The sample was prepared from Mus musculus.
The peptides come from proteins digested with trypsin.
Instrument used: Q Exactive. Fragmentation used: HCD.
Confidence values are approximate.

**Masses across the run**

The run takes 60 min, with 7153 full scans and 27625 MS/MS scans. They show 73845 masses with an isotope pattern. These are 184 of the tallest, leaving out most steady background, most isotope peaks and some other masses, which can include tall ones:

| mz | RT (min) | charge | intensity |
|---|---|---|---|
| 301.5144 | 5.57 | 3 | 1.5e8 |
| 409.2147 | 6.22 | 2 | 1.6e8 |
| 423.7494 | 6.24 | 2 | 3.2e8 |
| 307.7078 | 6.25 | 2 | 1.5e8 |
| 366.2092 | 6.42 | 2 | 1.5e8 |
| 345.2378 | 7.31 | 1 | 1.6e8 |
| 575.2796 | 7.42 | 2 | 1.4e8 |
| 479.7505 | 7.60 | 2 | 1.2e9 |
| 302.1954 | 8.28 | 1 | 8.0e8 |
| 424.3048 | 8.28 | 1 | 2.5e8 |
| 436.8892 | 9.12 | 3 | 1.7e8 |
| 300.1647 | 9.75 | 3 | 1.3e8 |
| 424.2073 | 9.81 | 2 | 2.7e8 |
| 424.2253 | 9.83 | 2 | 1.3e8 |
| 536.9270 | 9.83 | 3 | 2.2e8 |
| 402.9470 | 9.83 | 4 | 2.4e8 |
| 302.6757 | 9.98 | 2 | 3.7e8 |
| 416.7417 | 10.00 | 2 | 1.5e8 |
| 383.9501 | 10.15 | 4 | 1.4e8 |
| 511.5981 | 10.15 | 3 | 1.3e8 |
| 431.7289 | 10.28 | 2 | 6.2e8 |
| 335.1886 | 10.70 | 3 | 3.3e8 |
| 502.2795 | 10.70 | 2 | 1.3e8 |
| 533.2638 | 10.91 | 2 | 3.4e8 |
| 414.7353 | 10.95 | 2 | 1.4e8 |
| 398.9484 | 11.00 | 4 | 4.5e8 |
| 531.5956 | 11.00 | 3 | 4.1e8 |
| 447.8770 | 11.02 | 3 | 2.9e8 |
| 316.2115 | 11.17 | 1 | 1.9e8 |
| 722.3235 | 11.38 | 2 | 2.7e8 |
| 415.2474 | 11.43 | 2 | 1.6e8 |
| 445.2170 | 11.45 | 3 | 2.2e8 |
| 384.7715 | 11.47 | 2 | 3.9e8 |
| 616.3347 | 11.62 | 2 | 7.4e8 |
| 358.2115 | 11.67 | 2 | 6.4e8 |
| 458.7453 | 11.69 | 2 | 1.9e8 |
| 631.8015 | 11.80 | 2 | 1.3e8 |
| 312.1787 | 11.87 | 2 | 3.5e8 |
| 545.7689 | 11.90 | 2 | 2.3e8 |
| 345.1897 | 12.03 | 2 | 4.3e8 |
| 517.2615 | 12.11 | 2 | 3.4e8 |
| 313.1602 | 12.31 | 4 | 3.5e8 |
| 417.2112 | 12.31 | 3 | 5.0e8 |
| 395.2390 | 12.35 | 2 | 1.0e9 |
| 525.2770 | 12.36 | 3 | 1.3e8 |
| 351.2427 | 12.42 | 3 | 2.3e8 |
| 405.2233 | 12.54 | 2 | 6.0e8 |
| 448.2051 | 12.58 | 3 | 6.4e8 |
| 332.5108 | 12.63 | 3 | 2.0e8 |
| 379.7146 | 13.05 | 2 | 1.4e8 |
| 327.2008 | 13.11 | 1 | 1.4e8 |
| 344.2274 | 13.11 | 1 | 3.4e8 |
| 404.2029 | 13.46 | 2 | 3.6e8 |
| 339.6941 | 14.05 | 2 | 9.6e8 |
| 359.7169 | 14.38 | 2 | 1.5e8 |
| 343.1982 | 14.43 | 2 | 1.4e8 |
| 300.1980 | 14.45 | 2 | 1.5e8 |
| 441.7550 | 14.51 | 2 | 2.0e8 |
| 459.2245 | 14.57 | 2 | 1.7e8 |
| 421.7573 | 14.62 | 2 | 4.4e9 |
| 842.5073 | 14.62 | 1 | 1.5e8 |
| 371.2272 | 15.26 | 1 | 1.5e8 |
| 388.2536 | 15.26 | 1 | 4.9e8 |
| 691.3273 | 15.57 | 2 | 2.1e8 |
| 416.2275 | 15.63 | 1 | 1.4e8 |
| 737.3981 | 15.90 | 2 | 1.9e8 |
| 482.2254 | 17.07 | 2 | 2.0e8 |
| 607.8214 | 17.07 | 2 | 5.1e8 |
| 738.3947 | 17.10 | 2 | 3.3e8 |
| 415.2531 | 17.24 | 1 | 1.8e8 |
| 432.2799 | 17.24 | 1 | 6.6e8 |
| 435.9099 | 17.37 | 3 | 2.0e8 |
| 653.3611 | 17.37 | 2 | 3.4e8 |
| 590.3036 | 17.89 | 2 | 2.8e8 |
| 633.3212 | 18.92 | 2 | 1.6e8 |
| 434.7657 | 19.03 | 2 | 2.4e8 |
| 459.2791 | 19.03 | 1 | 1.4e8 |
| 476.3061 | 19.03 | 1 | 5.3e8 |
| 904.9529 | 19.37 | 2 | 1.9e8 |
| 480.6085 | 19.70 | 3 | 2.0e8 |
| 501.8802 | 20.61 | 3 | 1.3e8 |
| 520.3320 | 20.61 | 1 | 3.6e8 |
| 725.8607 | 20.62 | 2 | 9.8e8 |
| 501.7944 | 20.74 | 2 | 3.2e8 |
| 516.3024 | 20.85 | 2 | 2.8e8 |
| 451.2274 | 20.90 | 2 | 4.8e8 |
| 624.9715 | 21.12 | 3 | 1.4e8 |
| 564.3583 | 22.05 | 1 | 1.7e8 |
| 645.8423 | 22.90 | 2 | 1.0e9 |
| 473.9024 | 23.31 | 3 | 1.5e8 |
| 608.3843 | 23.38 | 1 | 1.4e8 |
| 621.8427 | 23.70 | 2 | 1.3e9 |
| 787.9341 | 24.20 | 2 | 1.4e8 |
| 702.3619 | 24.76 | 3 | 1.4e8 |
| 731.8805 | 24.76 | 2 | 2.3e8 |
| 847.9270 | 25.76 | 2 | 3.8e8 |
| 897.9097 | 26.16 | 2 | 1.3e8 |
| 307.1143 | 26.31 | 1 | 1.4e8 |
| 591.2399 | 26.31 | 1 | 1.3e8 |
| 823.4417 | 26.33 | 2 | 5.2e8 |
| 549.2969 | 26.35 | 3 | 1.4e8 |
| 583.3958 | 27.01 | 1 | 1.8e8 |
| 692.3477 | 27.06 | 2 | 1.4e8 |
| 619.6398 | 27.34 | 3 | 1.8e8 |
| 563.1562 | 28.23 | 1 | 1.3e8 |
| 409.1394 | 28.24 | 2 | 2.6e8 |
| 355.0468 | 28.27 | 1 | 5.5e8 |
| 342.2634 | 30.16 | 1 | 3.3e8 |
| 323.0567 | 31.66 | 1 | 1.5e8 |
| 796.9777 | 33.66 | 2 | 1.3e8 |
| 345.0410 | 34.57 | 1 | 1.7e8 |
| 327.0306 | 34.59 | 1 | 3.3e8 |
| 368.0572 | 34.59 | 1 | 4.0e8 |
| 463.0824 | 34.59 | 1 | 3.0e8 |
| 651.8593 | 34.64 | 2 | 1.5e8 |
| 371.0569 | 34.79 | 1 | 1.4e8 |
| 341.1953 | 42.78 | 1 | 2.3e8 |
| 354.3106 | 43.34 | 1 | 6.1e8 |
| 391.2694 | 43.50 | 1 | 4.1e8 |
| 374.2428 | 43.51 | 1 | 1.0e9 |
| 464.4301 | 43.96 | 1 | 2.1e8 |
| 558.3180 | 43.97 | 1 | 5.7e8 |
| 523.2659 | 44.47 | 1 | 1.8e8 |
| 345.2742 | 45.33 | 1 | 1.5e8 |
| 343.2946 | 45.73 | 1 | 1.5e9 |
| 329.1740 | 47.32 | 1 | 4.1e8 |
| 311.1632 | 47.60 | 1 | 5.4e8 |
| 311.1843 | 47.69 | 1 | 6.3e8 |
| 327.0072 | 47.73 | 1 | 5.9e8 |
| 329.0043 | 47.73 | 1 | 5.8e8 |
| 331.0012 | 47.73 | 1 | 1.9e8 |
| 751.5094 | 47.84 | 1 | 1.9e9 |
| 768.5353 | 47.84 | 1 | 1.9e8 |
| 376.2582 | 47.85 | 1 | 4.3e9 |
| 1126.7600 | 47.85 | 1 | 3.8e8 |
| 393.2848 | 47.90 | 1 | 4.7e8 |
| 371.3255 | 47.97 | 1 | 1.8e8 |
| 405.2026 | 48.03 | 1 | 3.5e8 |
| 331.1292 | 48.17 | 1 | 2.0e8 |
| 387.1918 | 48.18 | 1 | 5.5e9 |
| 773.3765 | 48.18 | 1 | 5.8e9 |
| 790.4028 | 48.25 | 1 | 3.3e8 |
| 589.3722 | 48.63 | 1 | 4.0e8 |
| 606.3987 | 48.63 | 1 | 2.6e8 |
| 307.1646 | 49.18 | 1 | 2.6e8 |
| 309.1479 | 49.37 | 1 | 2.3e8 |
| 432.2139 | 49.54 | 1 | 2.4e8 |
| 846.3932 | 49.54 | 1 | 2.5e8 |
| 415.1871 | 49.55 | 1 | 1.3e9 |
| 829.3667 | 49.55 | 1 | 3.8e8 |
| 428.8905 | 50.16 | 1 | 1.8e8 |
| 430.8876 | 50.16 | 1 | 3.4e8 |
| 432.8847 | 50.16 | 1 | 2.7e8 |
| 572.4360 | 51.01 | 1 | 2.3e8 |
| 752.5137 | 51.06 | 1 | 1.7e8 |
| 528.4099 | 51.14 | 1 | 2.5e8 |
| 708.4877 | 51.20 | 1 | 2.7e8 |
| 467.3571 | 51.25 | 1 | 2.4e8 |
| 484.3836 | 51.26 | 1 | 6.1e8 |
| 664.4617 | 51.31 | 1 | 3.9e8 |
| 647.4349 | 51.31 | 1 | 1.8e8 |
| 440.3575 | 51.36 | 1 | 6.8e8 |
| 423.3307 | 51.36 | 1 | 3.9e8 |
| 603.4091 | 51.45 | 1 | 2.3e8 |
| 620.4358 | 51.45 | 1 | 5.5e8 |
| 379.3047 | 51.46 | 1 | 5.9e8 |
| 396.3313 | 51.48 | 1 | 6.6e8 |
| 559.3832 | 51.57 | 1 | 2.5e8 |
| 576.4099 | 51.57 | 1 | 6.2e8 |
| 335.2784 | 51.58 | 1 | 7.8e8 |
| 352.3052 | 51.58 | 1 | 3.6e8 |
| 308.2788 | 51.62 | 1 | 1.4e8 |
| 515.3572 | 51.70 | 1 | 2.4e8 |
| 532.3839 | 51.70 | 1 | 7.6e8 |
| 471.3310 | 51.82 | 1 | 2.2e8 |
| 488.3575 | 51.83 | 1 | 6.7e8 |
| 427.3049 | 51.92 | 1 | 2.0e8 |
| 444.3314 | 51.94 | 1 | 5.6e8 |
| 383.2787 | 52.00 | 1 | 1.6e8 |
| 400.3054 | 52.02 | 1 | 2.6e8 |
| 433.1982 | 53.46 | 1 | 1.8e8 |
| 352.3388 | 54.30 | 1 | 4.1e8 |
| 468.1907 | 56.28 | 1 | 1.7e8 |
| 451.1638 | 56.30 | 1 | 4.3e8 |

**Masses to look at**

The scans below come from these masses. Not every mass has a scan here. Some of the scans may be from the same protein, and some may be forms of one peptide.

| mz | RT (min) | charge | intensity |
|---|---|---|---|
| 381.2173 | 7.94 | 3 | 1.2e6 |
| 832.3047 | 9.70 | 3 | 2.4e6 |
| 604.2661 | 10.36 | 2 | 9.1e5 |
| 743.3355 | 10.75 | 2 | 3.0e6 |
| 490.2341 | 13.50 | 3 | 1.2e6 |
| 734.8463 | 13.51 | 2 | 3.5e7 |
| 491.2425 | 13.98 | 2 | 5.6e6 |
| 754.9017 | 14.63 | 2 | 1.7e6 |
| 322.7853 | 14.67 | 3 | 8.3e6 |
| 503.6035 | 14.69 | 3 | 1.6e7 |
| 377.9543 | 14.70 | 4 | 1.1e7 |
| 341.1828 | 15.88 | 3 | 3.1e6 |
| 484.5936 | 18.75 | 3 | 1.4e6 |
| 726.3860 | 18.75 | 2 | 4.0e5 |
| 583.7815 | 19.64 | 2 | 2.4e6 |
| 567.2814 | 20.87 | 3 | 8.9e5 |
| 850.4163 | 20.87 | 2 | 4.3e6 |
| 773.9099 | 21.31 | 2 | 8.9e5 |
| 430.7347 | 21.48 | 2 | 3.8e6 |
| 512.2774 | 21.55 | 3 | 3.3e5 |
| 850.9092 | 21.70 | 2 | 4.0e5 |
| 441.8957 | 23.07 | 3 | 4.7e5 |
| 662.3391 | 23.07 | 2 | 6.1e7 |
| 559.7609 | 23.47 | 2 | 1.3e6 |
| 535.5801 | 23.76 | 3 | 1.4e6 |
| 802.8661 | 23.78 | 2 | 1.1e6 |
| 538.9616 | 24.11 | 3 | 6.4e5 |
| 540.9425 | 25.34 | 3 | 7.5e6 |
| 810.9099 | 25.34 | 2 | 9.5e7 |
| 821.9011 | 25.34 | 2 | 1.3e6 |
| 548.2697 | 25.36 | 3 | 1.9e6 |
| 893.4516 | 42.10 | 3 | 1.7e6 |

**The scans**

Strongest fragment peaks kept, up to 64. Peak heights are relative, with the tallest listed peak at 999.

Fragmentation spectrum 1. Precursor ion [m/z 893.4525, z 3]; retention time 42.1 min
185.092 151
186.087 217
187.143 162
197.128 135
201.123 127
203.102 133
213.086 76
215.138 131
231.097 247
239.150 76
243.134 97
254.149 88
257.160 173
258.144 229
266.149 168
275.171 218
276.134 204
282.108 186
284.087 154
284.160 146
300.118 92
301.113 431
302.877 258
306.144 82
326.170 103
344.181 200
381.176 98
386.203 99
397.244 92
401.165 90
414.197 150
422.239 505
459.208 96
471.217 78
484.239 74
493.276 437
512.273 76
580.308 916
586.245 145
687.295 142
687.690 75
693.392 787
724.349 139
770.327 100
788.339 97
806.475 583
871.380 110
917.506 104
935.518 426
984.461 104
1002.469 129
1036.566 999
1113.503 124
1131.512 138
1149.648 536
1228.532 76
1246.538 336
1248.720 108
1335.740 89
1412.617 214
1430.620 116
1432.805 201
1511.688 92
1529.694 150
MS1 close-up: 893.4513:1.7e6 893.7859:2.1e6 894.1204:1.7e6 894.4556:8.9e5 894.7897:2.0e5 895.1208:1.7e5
Proposed peptides:
#1 GQDLGDTTTLEDPSVITEILSAFQK (near certain, 99%)
Protein: Acetyl-coenzyme A synthetase 2-like, mitochondrial (Acss1, Q99NB1)
Peak labels: 275.171 (y2) | 422.239 (y3) | 493.276 (y4) | 580.308 (y5) | 693.392 (y6) | 806.475 (y7) | 935.518 (y8) | 1036.566 (y9) | 1149.648 (y10) | 1248.720 (y11) | 1335.740 (y12) | 1432.805 (y13) | 186.087 (b2) | 301.113 (b3) | 414.197 (b4) | 471.217 (b5) | 586.245 (b6) | 687.295 (b7) | 788.339 (b8) | 1002.469 (b10) | 1131.512 (b11) | 1246.538 (b12) | 1430.620 (b14) | 1529.694 (b15) | 257.160 (y2-H2O) | 258.144 (y2-NH3) | 917.506 (y8-H2O) | 284.087 (b3-NH3) | 770.327 (b8-H2O) | 871.380 (b9-H2O) | 984.461 (b10-H2O) | 1113.503 (b11-H2O) | 1228.532 (b12-H2O) | 1412.617 (b14-H2O) | 1511.688 (b15-H2O) | 386.203 (a4) | 185.092 (int(PS)) | 187.143 (int(TL-CO)) | 197.128 (int(TL-H2O)) | 201.123 (int(LS)) | 203.102 (int(TT)) | 213.086 (int(DP)) | 215.138 (int(TL)) | 231.097 (int(TE)) | 243.134 (int(LE)) | 266.149 (int(PSV-H2O)) | 276.134 (int(FQ)) | 282.108 (int(DPS-H2O)) | 284.160 (int(PSV)) | 300.118 (int(DPS)) | 306.144 (int(SAF)) | 326.170 (int(TLE-H2O)) | 344.181 (int(TLE)) | 397.244 (int(PSVI)) | 401.165 (int(DLGD)) | 459.208 (int(TLED))

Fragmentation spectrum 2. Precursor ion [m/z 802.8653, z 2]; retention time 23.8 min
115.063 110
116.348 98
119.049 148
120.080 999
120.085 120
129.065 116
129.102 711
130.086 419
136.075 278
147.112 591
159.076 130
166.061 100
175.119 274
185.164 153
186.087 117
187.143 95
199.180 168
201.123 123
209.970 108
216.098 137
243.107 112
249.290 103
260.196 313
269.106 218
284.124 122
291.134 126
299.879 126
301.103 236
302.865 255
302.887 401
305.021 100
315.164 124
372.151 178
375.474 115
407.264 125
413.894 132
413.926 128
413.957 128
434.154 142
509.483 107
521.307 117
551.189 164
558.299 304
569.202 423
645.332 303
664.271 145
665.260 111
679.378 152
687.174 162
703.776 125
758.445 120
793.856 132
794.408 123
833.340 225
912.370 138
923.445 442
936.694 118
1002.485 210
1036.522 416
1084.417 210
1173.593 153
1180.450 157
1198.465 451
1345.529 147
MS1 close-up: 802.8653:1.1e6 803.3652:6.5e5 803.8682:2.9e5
Proposed peptides:
#1 (ac)-EEMHLEDSANFIK (very likely, 85%)
#2 other (long shot, 15%)
Protein: Sarcoplasmic/endoplasmic reticulum calcium ATPase 2 (Atp2a2, O55143)
Peak labels: 147.112 (y1) | 260.196 (y2) | 407.264 (y3) | 521.307 (y4) | 679.378 (y6) | 794.408 (y7) | 923.445 (y8) | 1036.522 (y9) | 1173.593 (y10) | 301.103 (b2) | 569.202 (b4) | 1084.417 (b9) | 1198.465 (b10) | 1345.529 (b11) | 129.102 (y1-H2O) | 130.086 (y1-NH3) | 551.189 (b4-H2O) | 664.271 (b5-H2O) | 1180.450 (b10-H2O) | 793.856 (precursor-H2O(2+)) | 159.076 (int(SA)) | 186.087 (int(AN)) | 269.106 (int(MH)) | 120.080 (immonium F)

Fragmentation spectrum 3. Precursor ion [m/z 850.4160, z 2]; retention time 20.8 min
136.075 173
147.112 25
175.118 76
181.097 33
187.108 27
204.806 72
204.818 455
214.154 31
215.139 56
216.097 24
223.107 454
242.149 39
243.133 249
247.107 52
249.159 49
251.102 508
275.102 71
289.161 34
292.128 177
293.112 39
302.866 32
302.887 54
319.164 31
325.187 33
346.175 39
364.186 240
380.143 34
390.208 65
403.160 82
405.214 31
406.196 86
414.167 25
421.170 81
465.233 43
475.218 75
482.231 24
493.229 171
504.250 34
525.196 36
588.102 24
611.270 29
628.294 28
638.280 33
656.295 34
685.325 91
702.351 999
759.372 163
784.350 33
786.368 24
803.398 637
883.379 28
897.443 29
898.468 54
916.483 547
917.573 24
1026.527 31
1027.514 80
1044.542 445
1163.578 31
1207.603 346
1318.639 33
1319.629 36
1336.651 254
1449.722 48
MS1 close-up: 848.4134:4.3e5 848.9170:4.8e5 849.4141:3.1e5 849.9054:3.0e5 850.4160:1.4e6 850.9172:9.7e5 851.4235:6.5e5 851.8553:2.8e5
Proposed peptides:
#1 SYIEYQLTPTNTNR (near certain, 99%)
Protein: Sorting nexin-9 (Snx9, Q91VH2)
Peak labels: 175.118 (y1) | 289.161 (y2) | 390.208 (y3) | 504.250 (y4) | 702.351 (y6) | 803.398 (y7) | 916.483 (y8) | 1044.542 (y9) | 1207.603 (y10) | 1336.651 (y11) | 1449.722 (y12) | 251.102 (b2) | 364.186 (b3) | 493.229 (b4) | 656.295 (b5) | 784.350 (b6) | 685.325 (y6-NH3) | 786.368 (y7-NH3) | 898.468 (y8-H2O) | 1026.527 (y9-H2O) | 1027.514 (y9-NH3) | 1318.639 (y11-H2O) | 1319.629 (y11-NH3) | 346.175 (b3-H2O) | 475.218 (b4-H2O) | 638.280 (b5-H2O) | 223.107 (a2) | 465.233 (a4) | 628.294 (a5) | 214.154 (int(QL-CO)) | 215.139 (int(LT)) | 216.097 (int(TN)) | 242.149 (int(QL)) | 243.133 (int(IE)) | 275.102 (int(EY-H2O)) | 292.128 (int(YQ)) | 293.112 (int(EY)) | 403.160 (int(EYQ-H2O)) | 405.214 (int(YQL)) | 406.196 (int(YIE)) | 421.170 (int(EYQ)) | 136.075 (immonium Y)

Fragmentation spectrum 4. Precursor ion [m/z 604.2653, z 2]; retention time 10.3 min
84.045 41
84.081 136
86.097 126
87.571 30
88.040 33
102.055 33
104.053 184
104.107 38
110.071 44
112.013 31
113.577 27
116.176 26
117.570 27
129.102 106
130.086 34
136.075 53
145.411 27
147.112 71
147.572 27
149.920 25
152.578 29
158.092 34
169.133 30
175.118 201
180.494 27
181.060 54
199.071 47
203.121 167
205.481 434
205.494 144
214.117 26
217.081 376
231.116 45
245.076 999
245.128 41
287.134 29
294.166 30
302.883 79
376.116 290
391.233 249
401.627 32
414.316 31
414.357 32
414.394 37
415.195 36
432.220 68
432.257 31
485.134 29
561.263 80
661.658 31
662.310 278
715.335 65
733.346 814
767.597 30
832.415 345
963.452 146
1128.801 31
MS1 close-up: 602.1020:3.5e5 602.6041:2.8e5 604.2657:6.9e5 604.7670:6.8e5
Proposed peptides:
#1 DEMVATEQER (near certain, 99%)
Protein: Sarcoplasmic/endoplasmic reticulum calcium ATPase 2 (Atp2a2, O55143)
Peak labels: 175.118 (y1) | 432.220 (y3) | 561.263 (y4) | 662.310 (y5) | 733.346 (y6) | 832.415 (y7) | 963.452 (y8) | 245.076 (b2) | 376.116 (b3) | 158.092 (y1-NH3) | 287.134 (y2-NH3) | 415.195 (y3-NH3) | 715.335 (y6-H2O) | 88.040 (a1) | 217.081 (a2) | 203.121 (int(MV-CO)) | 231.116 (int(MV)) | 84.045 (immonium E-H2O) | 102.055 (immonium E) | 104.053 (immonium M)

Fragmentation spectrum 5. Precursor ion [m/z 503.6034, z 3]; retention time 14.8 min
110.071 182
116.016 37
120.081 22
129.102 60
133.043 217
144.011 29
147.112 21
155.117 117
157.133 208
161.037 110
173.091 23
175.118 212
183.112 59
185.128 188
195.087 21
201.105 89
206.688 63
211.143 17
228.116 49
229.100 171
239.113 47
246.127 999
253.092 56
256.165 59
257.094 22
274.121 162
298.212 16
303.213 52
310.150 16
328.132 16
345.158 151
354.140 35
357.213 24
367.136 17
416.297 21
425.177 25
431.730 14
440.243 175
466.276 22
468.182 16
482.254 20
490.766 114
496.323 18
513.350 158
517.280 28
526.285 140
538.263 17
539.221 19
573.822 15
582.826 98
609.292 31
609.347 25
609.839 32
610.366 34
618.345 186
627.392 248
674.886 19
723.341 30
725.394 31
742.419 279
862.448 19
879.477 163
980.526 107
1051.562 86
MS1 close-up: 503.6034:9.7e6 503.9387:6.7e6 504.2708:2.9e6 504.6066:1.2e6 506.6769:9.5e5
Proposed peptides:
#1 C(cam)LALATHDNPLKR (near certain, 99%)
Protein: Sarcoplasmic/endoplasmic reticulum calcium ATPase 2 (Atp2a2, O55143)
Peak labels: 175.118 (y1) | 303.213 (y2) | 416.297 (y3) | 513.350 (y4) | 627.392 (y5) | 742.419 (y6) | 879.477 (y7) | 440.243 (y7(2+)) | 980.526 (y8) | 490.766 (y8(2+)) | 1051.562 (y9) | 526.285 (y9(2+)) | 582.826 (y10(2+)) | 618.345 (y11(2+)) | 674.886 (y12(2+)) | 274.121 (b2) | 345.158 (b3) | 496.323 (y4-NH3) | 610.366 (y5-NH3) | 725.394 (y6-NH3) | 862.448 (y7-NH3) | 431.730 (y7-NH3(2+)) | 482.254 (y8-NH3(2+)) | 517.280 (y9-H2O(2+)) | 573.822 (y10-H2O(2+)) | 133.043 (a1) | 246.127 (a2) | 157.133 (int(LA-CO)) | 173.091 (int(AT)) | 185.128 (int(LA)) | 211.143 (int(PL)) | 239.113 (int(TH)) | 253.092 (int(HD)) | 256.165 (int(ALA)) | 298.212 (int(LAL)) | 310.150 (int(ATH)) | 354.140 (int(THD)) | 357.213 (int(ALAT)) | 367.136 (int(HDN)) | 425.177 (int(ATHD)) | 468.182 (int(THDN)) | 110.071 (immonium H)

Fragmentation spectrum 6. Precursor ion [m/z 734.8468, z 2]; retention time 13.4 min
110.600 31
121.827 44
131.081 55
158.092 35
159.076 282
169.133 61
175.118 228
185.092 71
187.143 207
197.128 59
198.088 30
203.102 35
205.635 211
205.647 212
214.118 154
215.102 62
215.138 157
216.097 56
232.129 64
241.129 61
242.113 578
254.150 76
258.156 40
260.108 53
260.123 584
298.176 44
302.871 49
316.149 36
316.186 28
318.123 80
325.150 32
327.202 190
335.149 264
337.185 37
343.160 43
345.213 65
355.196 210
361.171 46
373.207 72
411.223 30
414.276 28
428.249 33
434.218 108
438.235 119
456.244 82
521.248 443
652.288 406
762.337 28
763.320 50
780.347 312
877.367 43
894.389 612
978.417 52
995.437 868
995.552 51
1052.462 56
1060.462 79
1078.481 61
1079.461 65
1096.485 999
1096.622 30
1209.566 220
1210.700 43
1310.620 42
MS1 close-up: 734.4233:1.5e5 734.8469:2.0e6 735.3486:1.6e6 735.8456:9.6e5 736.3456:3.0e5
Proposed peptides:
#1 TGTLTTNQMSVC(cam)R (near certain, 99%)
Protein: Sarcoplasmic/endoplasmic reticulum calcium ATPase 2 (Atp2a2, O55143) (or a close relative)
Peak labels: 175.118 (y1) | 335.149 (y2) | 434.218 (y3) | 521.248 (y4) | 652.288 (y5) | 780.347 (y6) | 894.389 (y7) | 995.437 (y8) | 1096.485 (y9) | 1209.566 (y10) | 1310.620 (y11) | 159.076 (b2) | 260.123 (b3) | 373.207 (b4) | 158.092 (y1-NH3) | 318.123 (y2-NH3) | 762.337 (y6-H2O) | 763.320 (y6-NH3) | 877.367 (y7-NH3) | 978.417 (y8-NH3) | 1078.481 (y9-H2O) | 1079.461 (y9-NH3) | 242.113 (b3-H2O) | 355.196 (b4-H2O) | 456.244 (b5-H2O) | 131.081 (a2) | 232.129 (a3) | 345.213 (a4) | 185.092 (int(TT-H2O)) | 187.143 (int(TL-CO)) | 197.128 (int(TL-H2O)) | 198.088 (int(TN-H2O)) | 203.102 (int(TT)) | 215.138 (int(TL)) | 216.097 (int(TN)) | 260.108 (int(QM)) | 298.176 (int(TLT-H2O)) | 316.186 (int(TLT))

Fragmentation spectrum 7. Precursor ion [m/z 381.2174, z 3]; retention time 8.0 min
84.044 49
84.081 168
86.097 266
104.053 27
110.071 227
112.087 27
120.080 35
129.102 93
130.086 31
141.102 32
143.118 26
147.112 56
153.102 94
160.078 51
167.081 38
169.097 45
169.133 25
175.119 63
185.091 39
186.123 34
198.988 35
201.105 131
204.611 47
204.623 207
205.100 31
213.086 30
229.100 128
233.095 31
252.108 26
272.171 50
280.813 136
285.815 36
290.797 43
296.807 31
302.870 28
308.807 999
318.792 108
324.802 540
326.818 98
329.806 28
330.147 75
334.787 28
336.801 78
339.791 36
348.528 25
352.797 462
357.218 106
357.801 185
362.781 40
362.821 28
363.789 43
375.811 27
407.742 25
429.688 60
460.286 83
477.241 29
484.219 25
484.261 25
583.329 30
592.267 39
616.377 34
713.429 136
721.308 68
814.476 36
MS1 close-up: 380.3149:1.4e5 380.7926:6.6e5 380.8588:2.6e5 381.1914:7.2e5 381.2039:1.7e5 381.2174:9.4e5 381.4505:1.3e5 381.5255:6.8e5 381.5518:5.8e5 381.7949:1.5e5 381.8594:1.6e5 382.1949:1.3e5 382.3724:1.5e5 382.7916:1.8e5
Proposed peptides:
#1 VPMTPGVK(cam)QK (toss-up, 40%)
#2 other (toss-up, 60%)
Protein: Sarcoplasmic/endoplasmic reticulum calcium ATPase 2 (Atp2a2, O55143), if the peptide is right
Peak labels: 147.112 (y1) | 460.286 (y3) | 616.377 (y5) | 713.429 (y6) | 357.218 (y6(2+)) | 814.476 (y7) | 407.742 (y7(2+)) | 129.102 (y1-H2O) | 130.086 (y1-NH3) | 169.133 (a2) | 84.044 (immonium Q-NH3) | 84.081 (immonium K-NH3) | 104.053 (immonium M)

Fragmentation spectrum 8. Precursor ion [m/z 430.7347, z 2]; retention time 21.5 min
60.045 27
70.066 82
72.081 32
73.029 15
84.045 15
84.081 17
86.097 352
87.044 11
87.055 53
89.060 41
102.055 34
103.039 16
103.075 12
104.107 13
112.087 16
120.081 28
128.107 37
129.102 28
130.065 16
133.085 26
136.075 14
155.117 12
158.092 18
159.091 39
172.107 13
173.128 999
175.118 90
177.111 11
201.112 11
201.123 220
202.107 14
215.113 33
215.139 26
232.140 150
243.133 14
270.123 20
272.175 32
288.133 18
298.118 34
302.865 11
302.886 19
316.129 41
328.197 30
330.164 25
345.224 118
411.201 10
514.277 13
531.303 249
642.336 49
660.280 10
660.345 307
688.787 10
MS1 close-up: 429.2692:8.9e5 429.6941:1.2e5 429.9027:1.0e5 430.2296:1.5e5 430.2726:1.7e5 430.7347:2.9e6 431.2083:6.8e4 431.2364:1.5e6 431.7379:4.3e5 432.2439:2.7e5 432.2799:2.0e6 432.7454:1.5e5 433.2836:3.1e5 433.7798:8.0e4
Proposed peptides:
#1 SLEWIGR (near certain, 99%)
Protein: a variant or close relative of Igh protein (Igh, Q58E56)
Peak labels: 175.118 (y1) | 232.140 (y2) | 345.224 (y3) | 531.303 (y4) | 660.345 (y5) | 201.123 (b2) | 330.164 (b3) | 158.092 (y1-NH3) | 215.113 (y2-NH3) | 328.197 (y3-NH3) | 514.277 (y4-NH3) | 642.336 (y5-H2O) | 60.045 (a1) | 173.128 (a2) | 215.139 (int(LE-CO)) | 243.133 (int(LE)) | 288.133 (int(EW-CO)) | 298.118 (int(EW-H2O)) | 316.129 (int(EW)) | 84.045 (immonium E-H2O) | 86.097 (immonium L/I) | 102.055 (immonium E) | 112.087 (immonium R-NH3) | 159.091 (immonium W)

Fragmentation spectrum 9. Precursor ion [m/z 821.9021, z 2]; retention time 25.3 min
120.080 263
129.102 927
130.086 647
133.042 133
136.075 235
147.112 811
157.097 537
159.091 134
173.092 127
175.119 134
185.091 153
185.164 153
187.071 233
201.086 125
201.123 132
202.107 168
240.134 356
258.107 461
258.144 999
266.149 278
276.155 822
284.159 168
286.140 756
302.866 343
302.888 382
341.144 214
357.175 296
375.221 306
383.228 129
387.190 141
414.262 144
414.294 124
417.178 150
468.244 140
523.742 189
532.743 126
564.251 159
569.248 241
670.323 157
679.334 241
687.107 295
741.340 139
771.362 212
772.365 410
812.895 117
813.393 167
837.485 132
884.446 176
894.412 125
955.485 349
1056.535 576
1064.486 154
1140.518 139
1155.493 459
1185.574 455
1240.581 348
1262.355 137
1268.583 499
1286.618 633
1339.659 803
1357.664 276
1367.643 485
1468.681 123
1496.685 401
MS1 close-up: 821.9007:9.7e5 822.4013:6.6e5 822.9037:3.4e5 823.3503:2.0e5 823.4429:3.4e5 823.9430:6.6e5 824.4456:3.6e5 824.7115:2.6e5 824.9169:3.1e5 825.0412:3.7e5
Proposed peptides: no confident match

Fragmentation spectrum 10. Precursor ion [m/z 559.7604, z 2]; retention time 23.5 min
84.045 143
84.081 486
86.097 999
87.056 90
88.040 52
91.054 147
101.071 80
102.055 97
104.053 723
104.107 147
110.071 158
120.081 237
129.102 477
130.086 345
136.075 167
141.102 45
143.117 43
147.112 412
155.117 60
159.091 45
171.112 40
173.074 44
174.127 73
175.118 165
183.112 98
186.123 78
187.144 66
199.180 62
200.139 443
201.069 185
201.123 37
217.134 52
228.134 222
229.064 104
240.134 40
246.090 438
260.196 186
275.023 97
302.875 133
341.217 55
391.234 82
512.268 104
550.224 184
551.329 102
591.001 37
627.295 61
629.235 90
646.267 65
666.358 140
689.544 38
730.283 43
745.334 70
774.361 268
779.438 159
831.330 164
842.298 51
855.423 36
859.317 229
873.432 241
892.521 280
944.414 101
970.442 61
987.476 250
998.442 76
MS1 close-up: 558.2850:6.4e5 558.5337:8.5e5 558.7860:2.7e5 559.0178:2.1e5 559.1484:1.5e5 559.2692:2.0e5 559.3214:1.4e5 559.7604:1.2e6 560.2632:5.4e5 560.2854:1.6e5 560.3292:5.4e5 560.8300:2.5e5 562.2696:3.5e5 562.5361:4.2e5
Proposed peptides:
#1 MNVFDTELK with a sodium ion in place of a proton (+21.982 Da); the site is not settled (very likely, 90%)
Protein: Sarcoplasmic/endoplasmic reticulum calcium ATPase 2 (Atp2a2, O55143)
Peak labels: 147.112 (y1) | 260.196 (y2) | 627.295 (y5) | 774.361 (y6) | 873.432 (y7) | 987.476 (y8) | 246.090 (b2) | 629.235 (b5) | 730.283 (b6) | 859.317 (b7) | 129.102 (y1-H2O) | 130.086 (y1-NH3) | 855.423 (y7-H2O) | 970.442 (y8-NH3) | 229.064 (b2-NH3) | 842.298 (b7-NH3) | 831.330 (a7) | 84.045 (immonium E-H2O) | 84.081 (immonium K-NH3) | 86.097 (immonium L/I) | 87.056 (immonium N) | 102.055 (immonium E) | 104.053 (immonium M) | 120.081 (immonium F)

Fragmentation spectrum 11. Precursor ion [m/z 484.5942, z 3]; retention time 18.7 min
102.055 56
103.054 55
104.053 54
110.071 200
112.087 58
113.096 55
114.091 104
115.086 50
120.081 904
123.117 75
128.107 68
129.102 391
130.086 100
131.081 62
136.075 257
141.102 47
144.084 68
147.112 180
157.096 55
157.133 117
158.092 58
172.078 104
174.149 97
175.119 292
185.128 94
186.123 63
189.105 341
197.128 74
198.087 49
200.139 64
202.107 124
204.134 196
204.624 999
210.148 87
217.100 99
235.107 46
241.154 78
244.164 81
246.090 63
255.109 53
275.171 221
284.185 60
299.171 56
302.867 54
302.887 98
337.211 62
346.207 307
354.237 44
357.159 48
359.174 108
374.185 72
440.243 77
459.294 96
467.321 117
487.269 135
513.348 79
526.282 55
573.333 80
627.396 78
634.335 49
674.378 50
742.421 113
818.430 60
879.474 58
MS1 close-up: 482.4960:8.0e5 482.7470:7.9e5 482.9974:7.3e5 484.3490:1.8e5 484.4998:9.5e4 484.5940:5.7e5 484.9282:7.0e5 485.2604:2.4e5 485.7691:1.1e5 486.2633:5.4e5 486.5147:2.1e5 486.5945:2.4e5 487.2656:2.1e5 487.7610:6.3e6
Proposed peptides:
#1 KNMLFSGTNIAAGK (near certain, 99%)
Protein: Sarcoplasmic/endoplasmic reticulum calcium ATPase 2 (Atp2a2, O55143) (or a close relative)
Peak labels: 147.112 (y1) | 204.134 (y2) | 275.171 (y3) | 346.207 (y4) | 459.294 (y5) | 573.333 (y6) | 674.378 (y7) | 818.430 (y9) | 374.185 (b3) | 487.269 (b4) | 634.335 (b5) | 129.102 (y1-H2O) | 130.086 (y1-NH3) | 186.123 (y2-H2O) | 357.159 (b3-NH3) | 299.171 (int(NIA)) | 359.174 (int(NML)) | 104.053 (immonium M) | 120.081 (immonium F)

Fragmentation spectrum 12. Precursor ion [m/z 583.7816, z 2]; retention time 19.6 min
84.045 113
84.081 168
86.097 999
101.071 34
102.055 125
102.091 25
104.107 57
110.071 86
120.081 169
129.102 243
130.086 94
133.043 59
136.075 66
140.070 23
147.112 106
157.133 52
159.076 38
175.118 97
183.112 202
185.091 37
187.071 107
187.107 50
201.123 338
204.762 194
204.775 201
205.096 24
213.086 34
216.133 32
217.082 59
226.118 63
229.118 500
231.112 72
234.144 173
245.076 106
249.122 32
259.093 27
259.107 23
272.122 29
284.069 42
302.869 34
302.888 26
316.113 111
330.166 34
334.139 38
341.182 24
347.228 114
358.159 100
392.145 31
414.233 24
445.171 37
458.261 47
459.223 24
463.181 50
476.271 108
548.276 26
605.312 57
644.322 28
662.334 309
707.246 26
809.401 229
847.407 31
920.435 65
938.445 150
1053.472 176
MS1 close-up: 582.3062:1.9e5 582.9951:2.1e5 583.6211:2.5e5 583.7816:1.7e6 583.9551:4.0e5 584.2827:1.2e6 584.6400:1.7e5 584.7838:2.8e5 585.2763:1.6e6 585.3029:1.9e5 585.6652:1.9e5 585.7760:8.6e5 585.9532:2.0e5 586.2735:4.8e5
Proposed peptides:
#1 LDEFGEQ(deam)LSK (near certain, 99%)
Protein: Sarcoplasmic/endoplasmic reticulum calcium ATPase 2 (Atp2a2, O55143) (or a close relative)
Peak labels: 147.112 (y1) | 234.144 (y2) | 347.228 (y3) | 476.271 (y4) | 605.312 (y5) | 662.334 (y6) | 809.401 (y7) | 938.445 (y8) | 1053.472 (y9) | 229.118 (b2) | 358.159 (b3) | 129.102 (y1-H2O) | 130.086 (y1-NH3) | 216.133 (y2-H2O) | 458.261 (y4-H2O) | 644.322 (y6-H2O) | 920.435 (y8-H2O) | 201.123 (a2) | 330.166 (a3) | 159.076 (int(GE-CO)) | 187.071 (int(GE)) | 205.096 (int(FG)) | 217.082 (int(DE-CO)) | 245.076 (int(DE)) | 259.093 (int(EQ(deam))) | 316.113 (int(GEQ(deam))) | 334.139 (int(EFG)) | 392.145 (int(DEF)) | 463.181 (int(EFGE)) | 84.045 (immonium E-H2O) | 84.081 (immonium K-NH3) | 86.097 (immonium L/I) | 102.055 (immonium E) | 120.081 (immonium F)

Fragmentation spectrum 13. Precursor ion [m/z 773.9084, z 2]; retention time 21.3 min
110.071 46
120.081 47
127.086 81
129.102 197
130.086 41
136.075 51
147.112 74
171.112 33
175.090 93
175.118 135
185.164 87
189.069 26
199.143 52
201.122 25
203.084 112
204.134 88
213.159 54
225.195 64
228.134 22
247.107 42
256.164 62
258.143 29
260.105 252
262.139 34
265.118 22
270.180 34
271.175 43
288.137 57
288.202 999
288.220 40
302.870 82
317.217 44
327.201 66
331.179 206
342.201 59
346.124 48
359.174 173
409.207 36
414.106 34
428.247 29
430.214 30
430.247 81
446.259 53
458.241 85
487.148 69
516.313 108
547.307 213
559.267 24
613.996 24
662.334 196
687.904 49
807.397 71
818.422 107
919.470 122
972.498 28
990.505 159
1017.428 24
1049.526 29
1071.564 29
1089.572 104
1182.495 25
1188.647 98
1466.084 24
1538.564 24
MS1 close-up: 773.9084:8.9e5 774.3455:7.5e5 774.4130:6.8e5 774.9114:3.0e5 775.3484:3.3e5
Proposed peptides:
#1 AMGVVVATGVN(deam)TEIGK (near certain, 99%)
Protein: Sarcoplasmic/endoplasmic reticulum calcium ATPase 2 (Atp2a2, O55143)
Peak labels: 147.112 (y1) | 204.134 (y2) | 317.217 (y3) | 446.259 (y4) | 547.307 (y5) | 662.334 (y6) | 818.422 (y8) | 919.470 (y9) | 990.505 (y10) | 1089.572 (y11) | 1188.647 (y12) | 203.084 (b2) | 260.105 (b3) | 359.174 (b4) | 458.241 (b5) | 129.102 (y1-H2O) | 130.086 (y1-NH3) | 428.247 (y4-H2O) | 972.498 (y10-H2O) | 1071.564 (y11-H2O) | 175.090 (a2) | 331.179 (a4) | 430.247 (a5) | 256.164 (int(GVV)) | 258.143 (int(TGV)) | 270.180 (int(VVA)) | 288.137 (int(MGV)) | 346.124 (int(N(deam)TE))

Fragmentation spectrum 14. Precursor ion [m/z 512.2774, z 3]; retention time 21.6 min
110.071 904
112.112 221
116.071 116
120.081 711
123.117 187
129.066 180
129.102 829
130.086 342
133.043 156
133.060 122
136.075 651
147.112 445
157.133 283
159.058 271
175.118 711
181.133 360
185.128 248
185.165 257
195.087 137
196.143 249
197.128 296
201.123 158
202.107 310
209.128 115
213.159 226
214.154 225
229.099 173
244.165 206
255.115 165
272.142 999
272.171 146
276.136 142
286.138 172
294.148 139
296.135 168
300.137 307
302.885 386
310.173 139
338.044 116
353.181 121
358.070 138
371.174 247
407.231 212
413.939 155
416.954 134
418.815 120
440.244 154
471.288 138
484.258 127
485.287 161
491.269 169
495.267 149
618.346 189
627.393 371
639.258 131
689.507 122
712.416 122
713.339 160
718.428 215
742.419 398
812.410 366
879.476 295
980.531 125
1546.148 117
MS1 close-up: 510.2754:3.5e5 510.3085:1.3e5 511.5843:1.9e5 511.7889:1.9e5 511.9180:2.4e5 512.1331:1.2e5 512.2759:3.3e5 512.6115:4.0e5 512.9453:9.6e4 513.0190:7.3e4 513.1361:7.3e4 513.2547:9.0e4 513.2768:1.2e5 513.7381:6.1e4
Compared with scan 5, the neutral mass is about 26.02 Da heavier. Recurring here: scan 5's y1, y5, y6, y7, y7(2+), y8 and y11(2+). Shifted by that mass: that scan's b2 to 300.137, b3 to 371.174.
Proposed peptides:
#1 (+26)-C(cam)LALATHDNPLKR (likely, 80%)
#2 other (long shot, 20%)
Protein: Sarcoplasmic/endoplasmic reticulum calcium ATPase 2 (Atp2a2, O55143), if the peptide is right
Peak labels: 175.118 (y1) | 627.393 (y5) | 742.419 (y6) | 879.476 (y7) | 440.244 (y7(2+)) | 980.531 (y8) | 618.346 (y11(2+)) | 300.137 (b2) | 371.174 (b3) | 484.258 (b4) | 159.058 (a1) | 272.142 (a2) | 110.071 (immonium H) | 133.043 (immonium C(cam))

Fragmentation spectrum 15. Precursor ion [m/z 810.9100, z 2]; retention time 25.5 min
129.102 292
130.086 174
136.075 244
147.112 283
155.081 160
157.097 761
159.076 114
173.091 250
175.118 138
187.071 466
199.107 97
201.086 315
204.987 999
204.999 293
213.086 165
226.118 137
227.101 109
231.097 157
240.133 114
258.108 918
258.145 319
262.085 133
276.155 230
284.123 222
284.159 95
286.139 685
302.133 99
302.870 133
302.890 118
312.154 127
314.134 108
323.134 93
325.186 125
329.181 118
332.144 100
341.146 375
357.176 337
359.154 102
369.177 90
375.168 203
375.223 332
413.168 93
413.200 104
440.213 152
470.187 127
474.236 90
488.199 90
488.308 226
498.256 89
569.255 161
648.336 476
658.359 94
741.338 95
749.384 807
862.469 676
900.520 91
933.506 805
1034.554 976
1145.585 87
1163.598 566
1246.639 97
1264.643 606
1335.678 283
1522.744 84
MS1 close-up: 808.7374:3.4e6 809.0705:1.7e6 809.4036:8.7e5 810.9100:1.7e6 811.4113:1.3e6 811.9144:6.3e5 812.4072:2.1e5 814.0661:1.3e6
Proposed peptides:
#1 VGEATETALTC(cam)LVEK (near certain, 99%)
Protein: Sarcoplasmic/endoplasmic reticulum calcium ATPase 2 (Atp2a2, O55143) (or a close relative)
Peak labels: 147.112 (y1) | 276.155 (y2) | 375.223 (y3) | 488.308 (y4) | 648.336 (y5) | 749.384 (y6) | 862.469 (y7) | 933.506 (y8) | 1034.554 (y9) | 1163.598 (y10) | 1264.643 (y11) | 1335.678 (y12) | 157.097 (b2) | 286.139 (b3) | 357.176 (b4) | 130.086 (y1-NH3) | 1145.585 (y10-H2O) | 1246.639 (y11-H2O) | 440.213 (b5-H2O) | 569.255 (b6-H2O) | 741.338 (b8-H2O) | 129.102 (a2) | 258.145 (a3) | 329.181 (a4) | 155.081 (int(AT-H2O)) | 159.076 (int(GE-CO)) | 173.091 (int(AT)) | 187.071 (int(GE)) | 201.086 (int(EA)) | 213.086 (int(TE-H2O)) | 231.097 (int(TE)) | 258.108 (int(GEA)) | 262.085 (int(TC(cam))) | 284.123 (int(EAT-H2O)) | 302.133 (int(EAT)) | 314.134 (int(TET-H2O)) | 332.144 (int(TET)) | 359.154 (int(GEAT)) | 375.168 (int(LTC(cam))) | 474.236 (int(TC(cam)LV))

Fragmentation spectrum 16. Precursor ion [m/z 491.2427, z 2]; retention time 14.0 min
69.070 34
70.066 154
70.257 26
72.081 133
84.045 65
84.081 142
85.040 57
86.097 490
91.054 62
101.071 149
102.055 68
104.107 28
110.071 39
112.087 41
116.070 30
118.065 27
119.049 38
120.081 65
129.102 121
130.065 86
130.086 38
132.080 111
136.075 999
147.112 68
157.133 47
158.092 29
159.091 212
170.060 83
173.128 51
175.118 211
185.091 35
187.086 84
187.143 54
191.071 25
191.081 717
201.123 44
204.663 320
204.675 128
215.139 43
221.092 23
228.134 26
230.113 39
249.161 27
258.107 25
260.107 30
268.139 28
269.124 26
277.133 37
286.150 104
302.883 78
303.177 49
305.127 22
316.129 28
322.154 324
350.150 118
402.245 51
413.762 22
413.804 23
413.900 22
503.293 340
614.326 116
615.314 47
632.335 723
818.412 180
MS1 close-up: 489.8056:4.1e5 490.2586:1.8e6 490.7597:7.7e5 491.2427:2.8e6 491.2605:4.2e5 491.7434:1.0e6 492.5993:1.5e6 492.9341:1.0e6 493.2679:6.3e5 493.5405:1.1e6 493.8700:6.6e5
Proposed peptides:
#1 YWETVQR (near certain, 99%)
Protein: Acetyl-coenzyme A synthetase 2-like, mitochondrial (Acss1, Q99NB1)
Peak labels: 175.118 (y1) | 303.177 (y2) | 402.245 (y3) | 503.293 (y4) | 632.335 (y5) | 818.412 (y6) | 350.150 (b2) | 158.092 (y1-NH3) | 286.150 (y2-NH3) | 614.326 (y5-H2O) | 615.314 (y5-NH3) | 322.154 (a2) | 173.128 (int(TV-CO)) | 201.123 (int(TV)) | 228.134 (int(VQ)) | 316.129 (int(WE)) | 72.081 (immonium V) | 84.045 (immonium E-H2O) | 101.071 (immonium Q) | 102.055 (immonium E) | 112.087 (immonium R-NH3) | 136.075 (immonium Y) | 159.091 (immonium W)

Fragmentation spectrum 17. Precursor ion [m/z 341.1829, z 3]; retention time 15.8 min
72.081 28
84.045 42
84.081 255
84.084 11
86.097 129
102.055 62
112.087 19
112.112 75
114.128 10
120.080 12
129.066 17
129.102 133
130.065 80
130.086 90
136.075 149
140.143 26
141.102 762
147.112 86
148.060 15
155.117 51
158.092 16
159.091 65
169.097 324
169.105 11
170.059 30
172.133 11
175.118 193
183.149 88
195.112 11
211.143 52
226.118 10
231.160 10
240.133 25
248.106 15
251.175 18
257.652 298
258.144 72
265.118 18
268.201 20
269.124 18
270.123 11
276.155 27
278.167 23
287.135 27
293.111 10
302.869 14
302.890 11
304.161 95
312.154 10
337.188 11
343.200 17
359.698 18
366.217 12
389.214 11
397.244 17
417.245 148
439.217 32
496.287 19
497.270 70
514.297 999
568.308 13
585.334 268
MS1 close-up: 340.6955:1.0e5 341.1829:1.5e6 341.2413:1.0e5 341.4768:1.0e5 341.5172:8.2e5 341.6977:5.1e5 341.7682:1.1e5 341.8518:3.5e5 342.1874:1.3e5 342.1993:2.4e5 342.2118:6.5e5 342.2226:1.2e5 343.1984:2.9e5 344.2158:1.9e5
Proposed peptides:
#1 QGTKVADSSK via the M+1 peak (toss-up, 40%)
#2 other (toss-up, 60%)
Protein: Heterogeneous nuclear ribonucleoprotein Q (Syncrip, Q7TMK9), if the peptide is right
Peak labels: 147.112 (y1) | 287.135 (b3) | 514.297 (b5) | 257.652 (b5(2+)) | 585.334 (b6) | 129.102 (y1-H2O) | 130.086 (y1-NH3) | 269.124 (b3-H2O) | 496.287 (b5-H2O) | 497.270 (b5-NH3) | 568.308 (b6-NH3) | 158.092 (a2) | 72.081 (immonium V) | 84.045 (immonium Q-NH3) | 84.081 (immonium K-NH3)

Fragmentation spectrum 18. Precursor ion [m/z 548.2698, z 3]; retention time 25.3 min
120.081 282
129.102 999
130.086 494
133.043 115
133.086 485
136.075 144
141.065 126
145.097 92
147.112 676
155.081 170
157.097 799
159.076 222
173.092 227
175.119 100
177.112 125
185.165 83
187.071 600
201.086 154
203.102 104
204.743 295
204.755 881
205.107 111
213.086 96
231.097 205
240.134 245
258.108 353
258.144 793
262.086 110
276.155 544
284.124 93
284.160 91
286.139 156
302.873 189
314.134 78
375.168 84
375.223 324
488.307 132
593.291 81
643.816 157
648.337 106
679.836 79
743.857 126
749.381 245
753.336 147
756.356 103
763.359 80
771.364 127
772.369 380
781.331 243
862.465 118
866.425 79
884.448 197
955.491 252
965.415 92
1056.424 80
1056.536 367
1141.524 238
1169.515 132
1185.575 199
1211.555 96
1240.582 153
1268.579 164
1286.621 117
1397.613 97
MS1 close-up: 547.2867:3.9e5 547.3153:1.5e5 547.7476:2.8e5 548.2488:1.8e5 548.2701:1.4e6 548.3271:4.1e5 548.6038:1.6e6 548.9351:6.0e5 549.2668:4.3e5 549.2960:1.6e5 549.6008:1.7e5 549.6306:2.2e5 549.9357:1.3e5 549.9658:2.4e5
Proposed peptides: unknown

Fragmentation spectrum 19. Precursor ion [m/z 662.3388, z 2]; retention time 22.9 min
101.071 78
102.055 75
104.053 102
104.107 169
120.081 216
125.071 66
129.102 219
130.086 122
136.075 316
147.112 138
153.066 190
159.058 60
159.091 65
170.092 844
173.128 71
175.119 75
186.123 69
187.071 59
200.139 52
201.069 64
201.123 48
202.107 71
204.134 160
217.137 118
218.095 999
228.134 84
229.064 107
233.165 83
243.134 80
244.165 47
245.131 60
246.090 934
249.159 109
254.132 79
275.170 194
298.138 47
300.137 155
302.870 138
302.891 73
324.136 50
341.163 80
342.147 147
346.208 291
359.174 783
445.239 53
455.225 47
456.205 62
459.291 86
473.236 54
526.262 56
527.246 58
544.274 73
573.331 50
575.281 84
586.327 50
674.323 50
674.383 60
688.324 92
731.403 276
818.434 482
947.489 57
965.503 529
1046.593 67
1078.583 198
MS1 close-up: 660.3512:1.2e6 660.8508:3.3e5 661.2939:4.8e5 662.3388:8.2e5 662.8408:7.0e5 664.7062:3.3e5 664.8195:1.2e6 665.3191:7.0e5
Against scan 11, this peptide measures about 128.10 Da lighter. The peaks in common include scan 11's y1, y2, y3, y4, y5, y6, y7 and y9. Shifted by that mass: scan 11's b3 to 246.090 (b2 here), b4 to 359.174 (b3 here).
Proposed peptides:
#1 NMLFSGTNIAAGK (near certain, 99%)
Protein: Sarcoplasmic/endoplasmic reticulum calcium ATPase 2 (Atp2a2, O55143) (or a close relative)
Peak labels: 147.112 (y1) | 204.134 (y2) | 275.170 (y3) | 346.208 (y4) | 459.291 (y5) | 573.331 (y6) | 674.383 (y7) | 731.403 (y8) | 818.434 (y9) | 965.503 (y10) | 1078.583 (y11) | 246.090 (b2) | 359.174 (b3) | 129.102 (y1-H2O) | 130.086 (y1-NH3) | 186.123 (y2-H2O) | 947.489 (y10-H2O) | 229.064 (b2-NH3) | 341.163 (b3-H2O) | 342.147 (b3-NH3) | 218.095 (a2) | 200.139 (int(NI-CO)) | 217.137 (int(ML-CO)) | 228.134 (int(NI)) | 245.131 (int(ML)) | 104.053 (immonium M) | 120.081 (immonium F)

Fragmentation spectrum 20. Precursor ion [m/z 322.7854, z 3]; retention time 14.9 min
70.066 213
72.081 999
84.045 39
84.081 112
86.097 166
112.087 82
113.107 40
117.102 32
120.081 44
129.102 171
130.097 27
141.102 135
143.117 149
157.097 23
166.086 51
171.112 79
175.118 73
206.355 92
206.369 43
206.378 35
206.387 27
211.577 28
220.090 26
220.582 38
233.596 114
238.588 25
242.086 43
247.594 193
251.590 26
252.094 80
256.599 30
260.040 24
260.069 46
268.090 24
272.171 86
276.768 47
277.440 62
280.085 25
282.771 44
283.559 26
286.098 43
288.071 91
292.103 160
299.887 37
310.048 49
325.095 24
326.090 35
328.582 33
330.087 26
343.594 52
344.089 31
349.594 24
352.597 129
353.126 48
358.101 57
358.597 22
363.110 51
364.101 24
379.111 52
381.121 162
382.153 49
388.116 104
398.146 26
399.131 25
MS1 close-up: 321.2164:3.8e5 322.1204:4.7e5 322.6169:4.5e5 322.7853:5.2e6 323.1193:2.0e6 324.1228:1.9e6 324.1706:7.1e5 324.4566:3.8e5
Proposed peptides: unidentified

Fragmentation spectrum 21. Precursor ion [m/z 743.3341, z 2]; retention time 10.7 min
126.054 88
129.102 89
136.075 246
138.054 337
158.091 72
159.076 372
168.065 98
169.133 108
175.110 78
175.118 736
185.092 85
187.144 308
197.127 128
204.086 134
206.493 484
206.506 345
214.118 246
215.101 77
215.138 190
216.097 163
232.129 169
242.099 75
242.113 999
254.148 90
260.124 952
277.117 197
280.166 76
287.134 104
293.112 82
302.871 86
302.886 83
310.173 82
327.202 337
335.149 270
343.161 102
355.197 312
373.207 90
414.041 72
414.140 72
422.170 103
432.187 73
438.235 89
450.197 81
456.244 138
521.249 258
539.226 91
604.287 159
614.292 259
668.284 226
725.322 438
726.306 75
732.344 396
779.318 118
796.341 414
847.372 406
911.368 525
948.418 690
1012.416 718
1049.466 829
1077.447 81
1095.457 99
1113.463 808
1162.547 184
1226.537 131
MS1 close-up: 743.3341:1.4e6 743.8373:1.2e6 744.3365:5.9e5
Compared with scan 6, this peptide measures about 16.97 Da heavier. Shared peaks include scan 6's b2, b3, b4, y1, y2 and y4. Shifted by that mass: scan 6's y7 to 911.368, y8 to 1012.416, y9 to 1113.463, y10 to 1226.537.
Proposed peptides:
#1 TGTLTTN(deam)QM(ox)SVC(cam)R (near certain, 98%)
Protein: Sarcoplasmic/endoplasmic reticulum calcium ATPase 2 (Atp2a2, O55143) (or a close relative)
Peak labels: 175.118 (y1) | 335.149 (y2) | 521.249 (y4) | 668.284 (y5) | 796.341 (y6) | 911.368 (y7) | 1012.416 (y8) | 1113.463 (y9) | 1226.537 (y10) | 159.076 (b2) | 260.124 (b3) | 373.207 (b4) | 158.091 (y1-NH3) | 604.287 (y5-CH4SO) | 732.344 (y6-CH4SO) | 779.318 (y6-NH3) | 847.372 (y7-CH4SO) | 948.418 (y8-CH4SO) | 1049.466 (y9-CH4SO) | 1095.457 (y9-H2O) | 1162.547 (y10-CH4SO) | 242.113 (b3-H2O) | 355.197 (b4-H2O) | 456.244 (b5-H2O) | 232.129 (a3) | 187.144 (int(TL-CO)) | 197.127 (int(TL-H2O)) | 215.138 (int(TL))

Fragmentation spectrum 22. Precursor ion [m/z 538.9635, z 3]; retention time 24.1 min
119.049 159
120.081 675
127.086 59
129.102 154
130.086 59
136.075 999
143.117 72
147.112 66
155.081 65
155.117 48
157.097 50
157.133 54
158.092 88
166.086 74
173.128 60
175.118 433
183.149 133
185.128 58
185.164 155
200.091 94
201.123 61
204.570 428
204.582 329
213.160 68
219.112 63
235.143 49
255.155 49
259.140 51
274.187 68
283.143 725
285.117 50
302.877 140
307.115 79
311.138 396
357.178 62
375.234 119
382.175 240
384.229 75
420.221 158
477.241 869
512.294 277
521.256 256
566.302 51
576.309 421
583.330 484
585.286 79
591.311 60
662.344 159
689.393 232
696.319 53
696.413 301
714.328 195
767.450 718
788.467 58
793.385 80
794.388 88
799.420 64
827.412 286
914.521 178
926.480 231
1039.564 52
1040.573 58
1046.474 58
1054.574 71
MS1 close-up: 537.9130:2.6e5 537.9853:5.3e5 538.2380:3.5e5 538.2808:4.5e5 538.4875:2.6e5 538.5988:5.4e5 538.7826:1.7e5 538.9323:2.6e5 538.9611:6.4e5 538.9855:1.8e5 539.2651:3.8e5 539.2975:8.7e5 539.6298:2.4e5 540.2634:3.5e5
Proposed peptides:
#1 (+26)-KSDIDEIVLVGGSTR (toss-up, 55%)
#2 other (toss-up, 45%)
Protein: Endoplasmic reticulum chaperone BiP (Hspa5, P20029), if the peptide is right
Peak labels: 175.118 (y1) | 420.221 (y4) | 477.241 (y5) | 576.309 (y6) | 689.393 (y7) | 788.467 (y8) | 155.117 (b1) | 357.178 (b3) | 585.286 (b5) | 714.328 (b6) | 827.412 (b7) | 926.480 (b8) | 1039.564 (b9) | 158.092 (y1-NH3) | 259.140 (y2-NH3) | 696.319 (b6-H2O) | 799.420 (a7) | 1040.573 (b9 13C)

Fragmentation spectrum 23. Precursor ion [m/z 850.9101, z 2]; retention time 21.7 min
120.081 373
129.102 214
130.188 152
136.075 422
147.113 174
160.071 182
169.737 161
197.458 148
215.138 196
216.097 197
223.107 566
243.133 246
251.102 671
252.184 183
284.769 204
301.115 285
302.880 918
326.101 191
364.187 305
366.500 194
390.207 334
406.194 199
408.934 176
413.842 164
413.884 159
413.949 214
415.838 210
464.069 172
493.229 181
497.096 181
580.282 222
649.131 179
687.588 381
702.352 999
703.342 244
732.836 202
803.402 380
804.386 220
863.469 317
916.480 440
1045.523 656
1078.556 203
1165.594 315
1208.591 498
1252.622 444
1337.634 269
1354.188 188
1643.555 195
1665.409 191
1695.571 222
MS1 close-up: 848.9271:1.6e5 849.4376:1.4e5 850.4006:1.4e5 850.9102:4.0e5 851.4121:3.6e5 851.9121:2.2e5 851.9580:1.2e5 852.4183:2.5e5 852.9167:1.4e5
Compared with scan 3, the neutral mass is about 0.99 Da heavier. The peaks in common include scan 3's b2, b3, b4, y3, y6, y7 and y8. Shifted by that mass: scan 3's y9 to 1045.523, y10 to 1208.591, y11 to 1337.634.
Proposed peptides:
#1 SYIEYQ(deam)LTPTNTNR (near certain, 99%)
Protein: Sorting nexin-9 (Snx9, Q91VH2)
Peak labels: 390.207 (y3) | 702.352 (y6) | 803.402 (y7) | 916.480 (y8) | 1045.523 (y9) | 1208.591 (y10) | 1337.634 (y11) | 251.102 (b2) | 364.187 (b3) | 493.229 (b4) | 223.107 (a2) | 406.194 (int(YIE)) | 136.075 (immonium Y)

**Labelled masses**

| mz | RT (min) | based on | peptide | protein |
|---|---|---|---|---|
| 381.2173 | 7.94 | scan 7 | VPMTPGVK(cam)QK (only a guess) | Atp2a2, if the peptide is right |
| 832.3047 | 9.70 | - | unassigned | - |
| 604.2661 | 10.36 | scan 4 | DEMVATEQER | Atp2a2 |
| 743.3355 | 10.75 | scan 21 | TGTLTTN(deam)QM(ox)SVC(cam)R | Atp2a2 (or a close relative) |
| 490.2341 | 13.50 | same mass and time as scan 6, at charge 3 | TGTLTTNQMSVC(cam)R | Atp2a2 (or a close relative) |
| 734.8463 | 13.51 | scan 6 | TGTLTTNQMSVC(cam)R | Atp2a2 (or a close relative) |
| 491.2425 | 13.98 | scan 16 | YWETVQR | Acss1 |
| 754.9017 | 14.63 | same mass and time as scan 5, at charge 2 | C(cam)LALATHDNPLKR | Atp2a2 |
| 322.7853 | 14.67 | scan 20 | unassigned | - |
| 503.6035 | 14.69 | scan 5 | C(cam)LALATHDNPLKR | Atp2a2 |
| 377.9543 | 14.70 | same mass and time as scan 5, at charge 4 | C(cam)LALATHDNPLKR | Atp2a2 |
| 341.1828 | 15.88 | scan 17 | QGTKVADSSK via the M+1 peak (only a guess) | Syncrip, if the peptide is right |
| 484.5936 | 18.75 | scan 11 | KNMLFSGTNIAAGK | Atp2a2 (or a close relative) |
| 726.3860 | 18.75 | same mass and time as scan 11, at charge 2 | KNMLFSGTNIAAGK | Atp2a2 (or a close relative) |
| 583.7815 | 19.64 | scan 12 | LDEFGEQ(deam)LSK | Atp2a2 (or a close relative) |
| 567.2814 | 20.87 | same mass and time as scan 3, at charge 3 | SYIEYQLTPTNTNR | Snx9 |
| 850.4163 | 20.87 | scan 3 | SYIEYQLTPTNTNR | Snx9 |
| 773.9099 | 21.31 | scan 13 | AMGVVVATGVN(deam)TEIGK | Atp2a2 |
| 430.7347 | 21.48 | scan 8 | SLEWIGR | a variant or close relative of Igh |
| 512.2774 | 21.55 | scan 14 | (+26)-C(cam)LALATHDNPLKR (uncertain) | Atp2a2, if the peptide is right |
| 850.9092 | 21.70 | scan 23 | SYIEYQ(deam)LTPTNTNR | Snx9 |
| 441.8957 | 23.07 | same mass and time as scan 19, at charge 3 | NMLFSGTNIAAGK | Atp2a2 (or a close relative) |
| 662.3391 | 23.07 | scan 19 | NMLFSGTNIAAGK | Atp2a2 (or a close relative) |
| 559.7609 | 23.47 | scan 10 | MNVFDTELK with a sodium ion in place of a proton (+21.982 Da) (unlocalised) | Atp2a2 |
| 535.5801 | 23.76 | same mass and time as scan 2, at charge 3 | (ac)-EEMHLEDSANFIK | Atp2a2 |
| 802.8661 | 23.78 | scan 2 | (ac)-EEMHLEDSANFIK | Atp2a2 |
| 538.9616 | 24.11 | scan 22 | (+26)-KSDIDEIVLVGGSTR (uncertain) | Hspa5, if the peptide is right |
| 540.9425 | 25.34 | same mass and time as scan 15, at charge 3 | VGEATETALTC(cam)LVEK | Atp2a2 (or a close relative) |
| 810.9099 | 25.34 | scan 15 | VGEATETALTC(cam)LVEK | Atp2a2 (or a close relative) |
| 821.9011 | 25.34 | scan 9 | unassigned | - |
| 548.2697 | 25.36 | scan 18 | unassigned | - |
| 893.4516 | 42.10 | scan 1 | GQDLGDTTTLEDPSVITEILSAFQK | Acss1 |

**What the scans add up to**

- Scans 1 and 16: 2 peptides of Acetyl-coenzyme A synthetase 2-like, mitochondrial (Acss1, Q99NB1). These scans cover residues 365-371 and 649-673 of its 682 residues.
- Scans 2, 4, 5, 6, 10, 11, 12, 13, 15, 19 and 21: 10 peptides of Sarcoplasmic/endoplasmic reticulum calcium ATPase 2 (Atp2a2, O55143). These scans cover residues 205-234, 237-246, 253-262, 353-365, 437-460 and 560-585 of its 1044 residues. 5 of the peptides could also come from a close relative. Scans 7 and 14 may belong here too.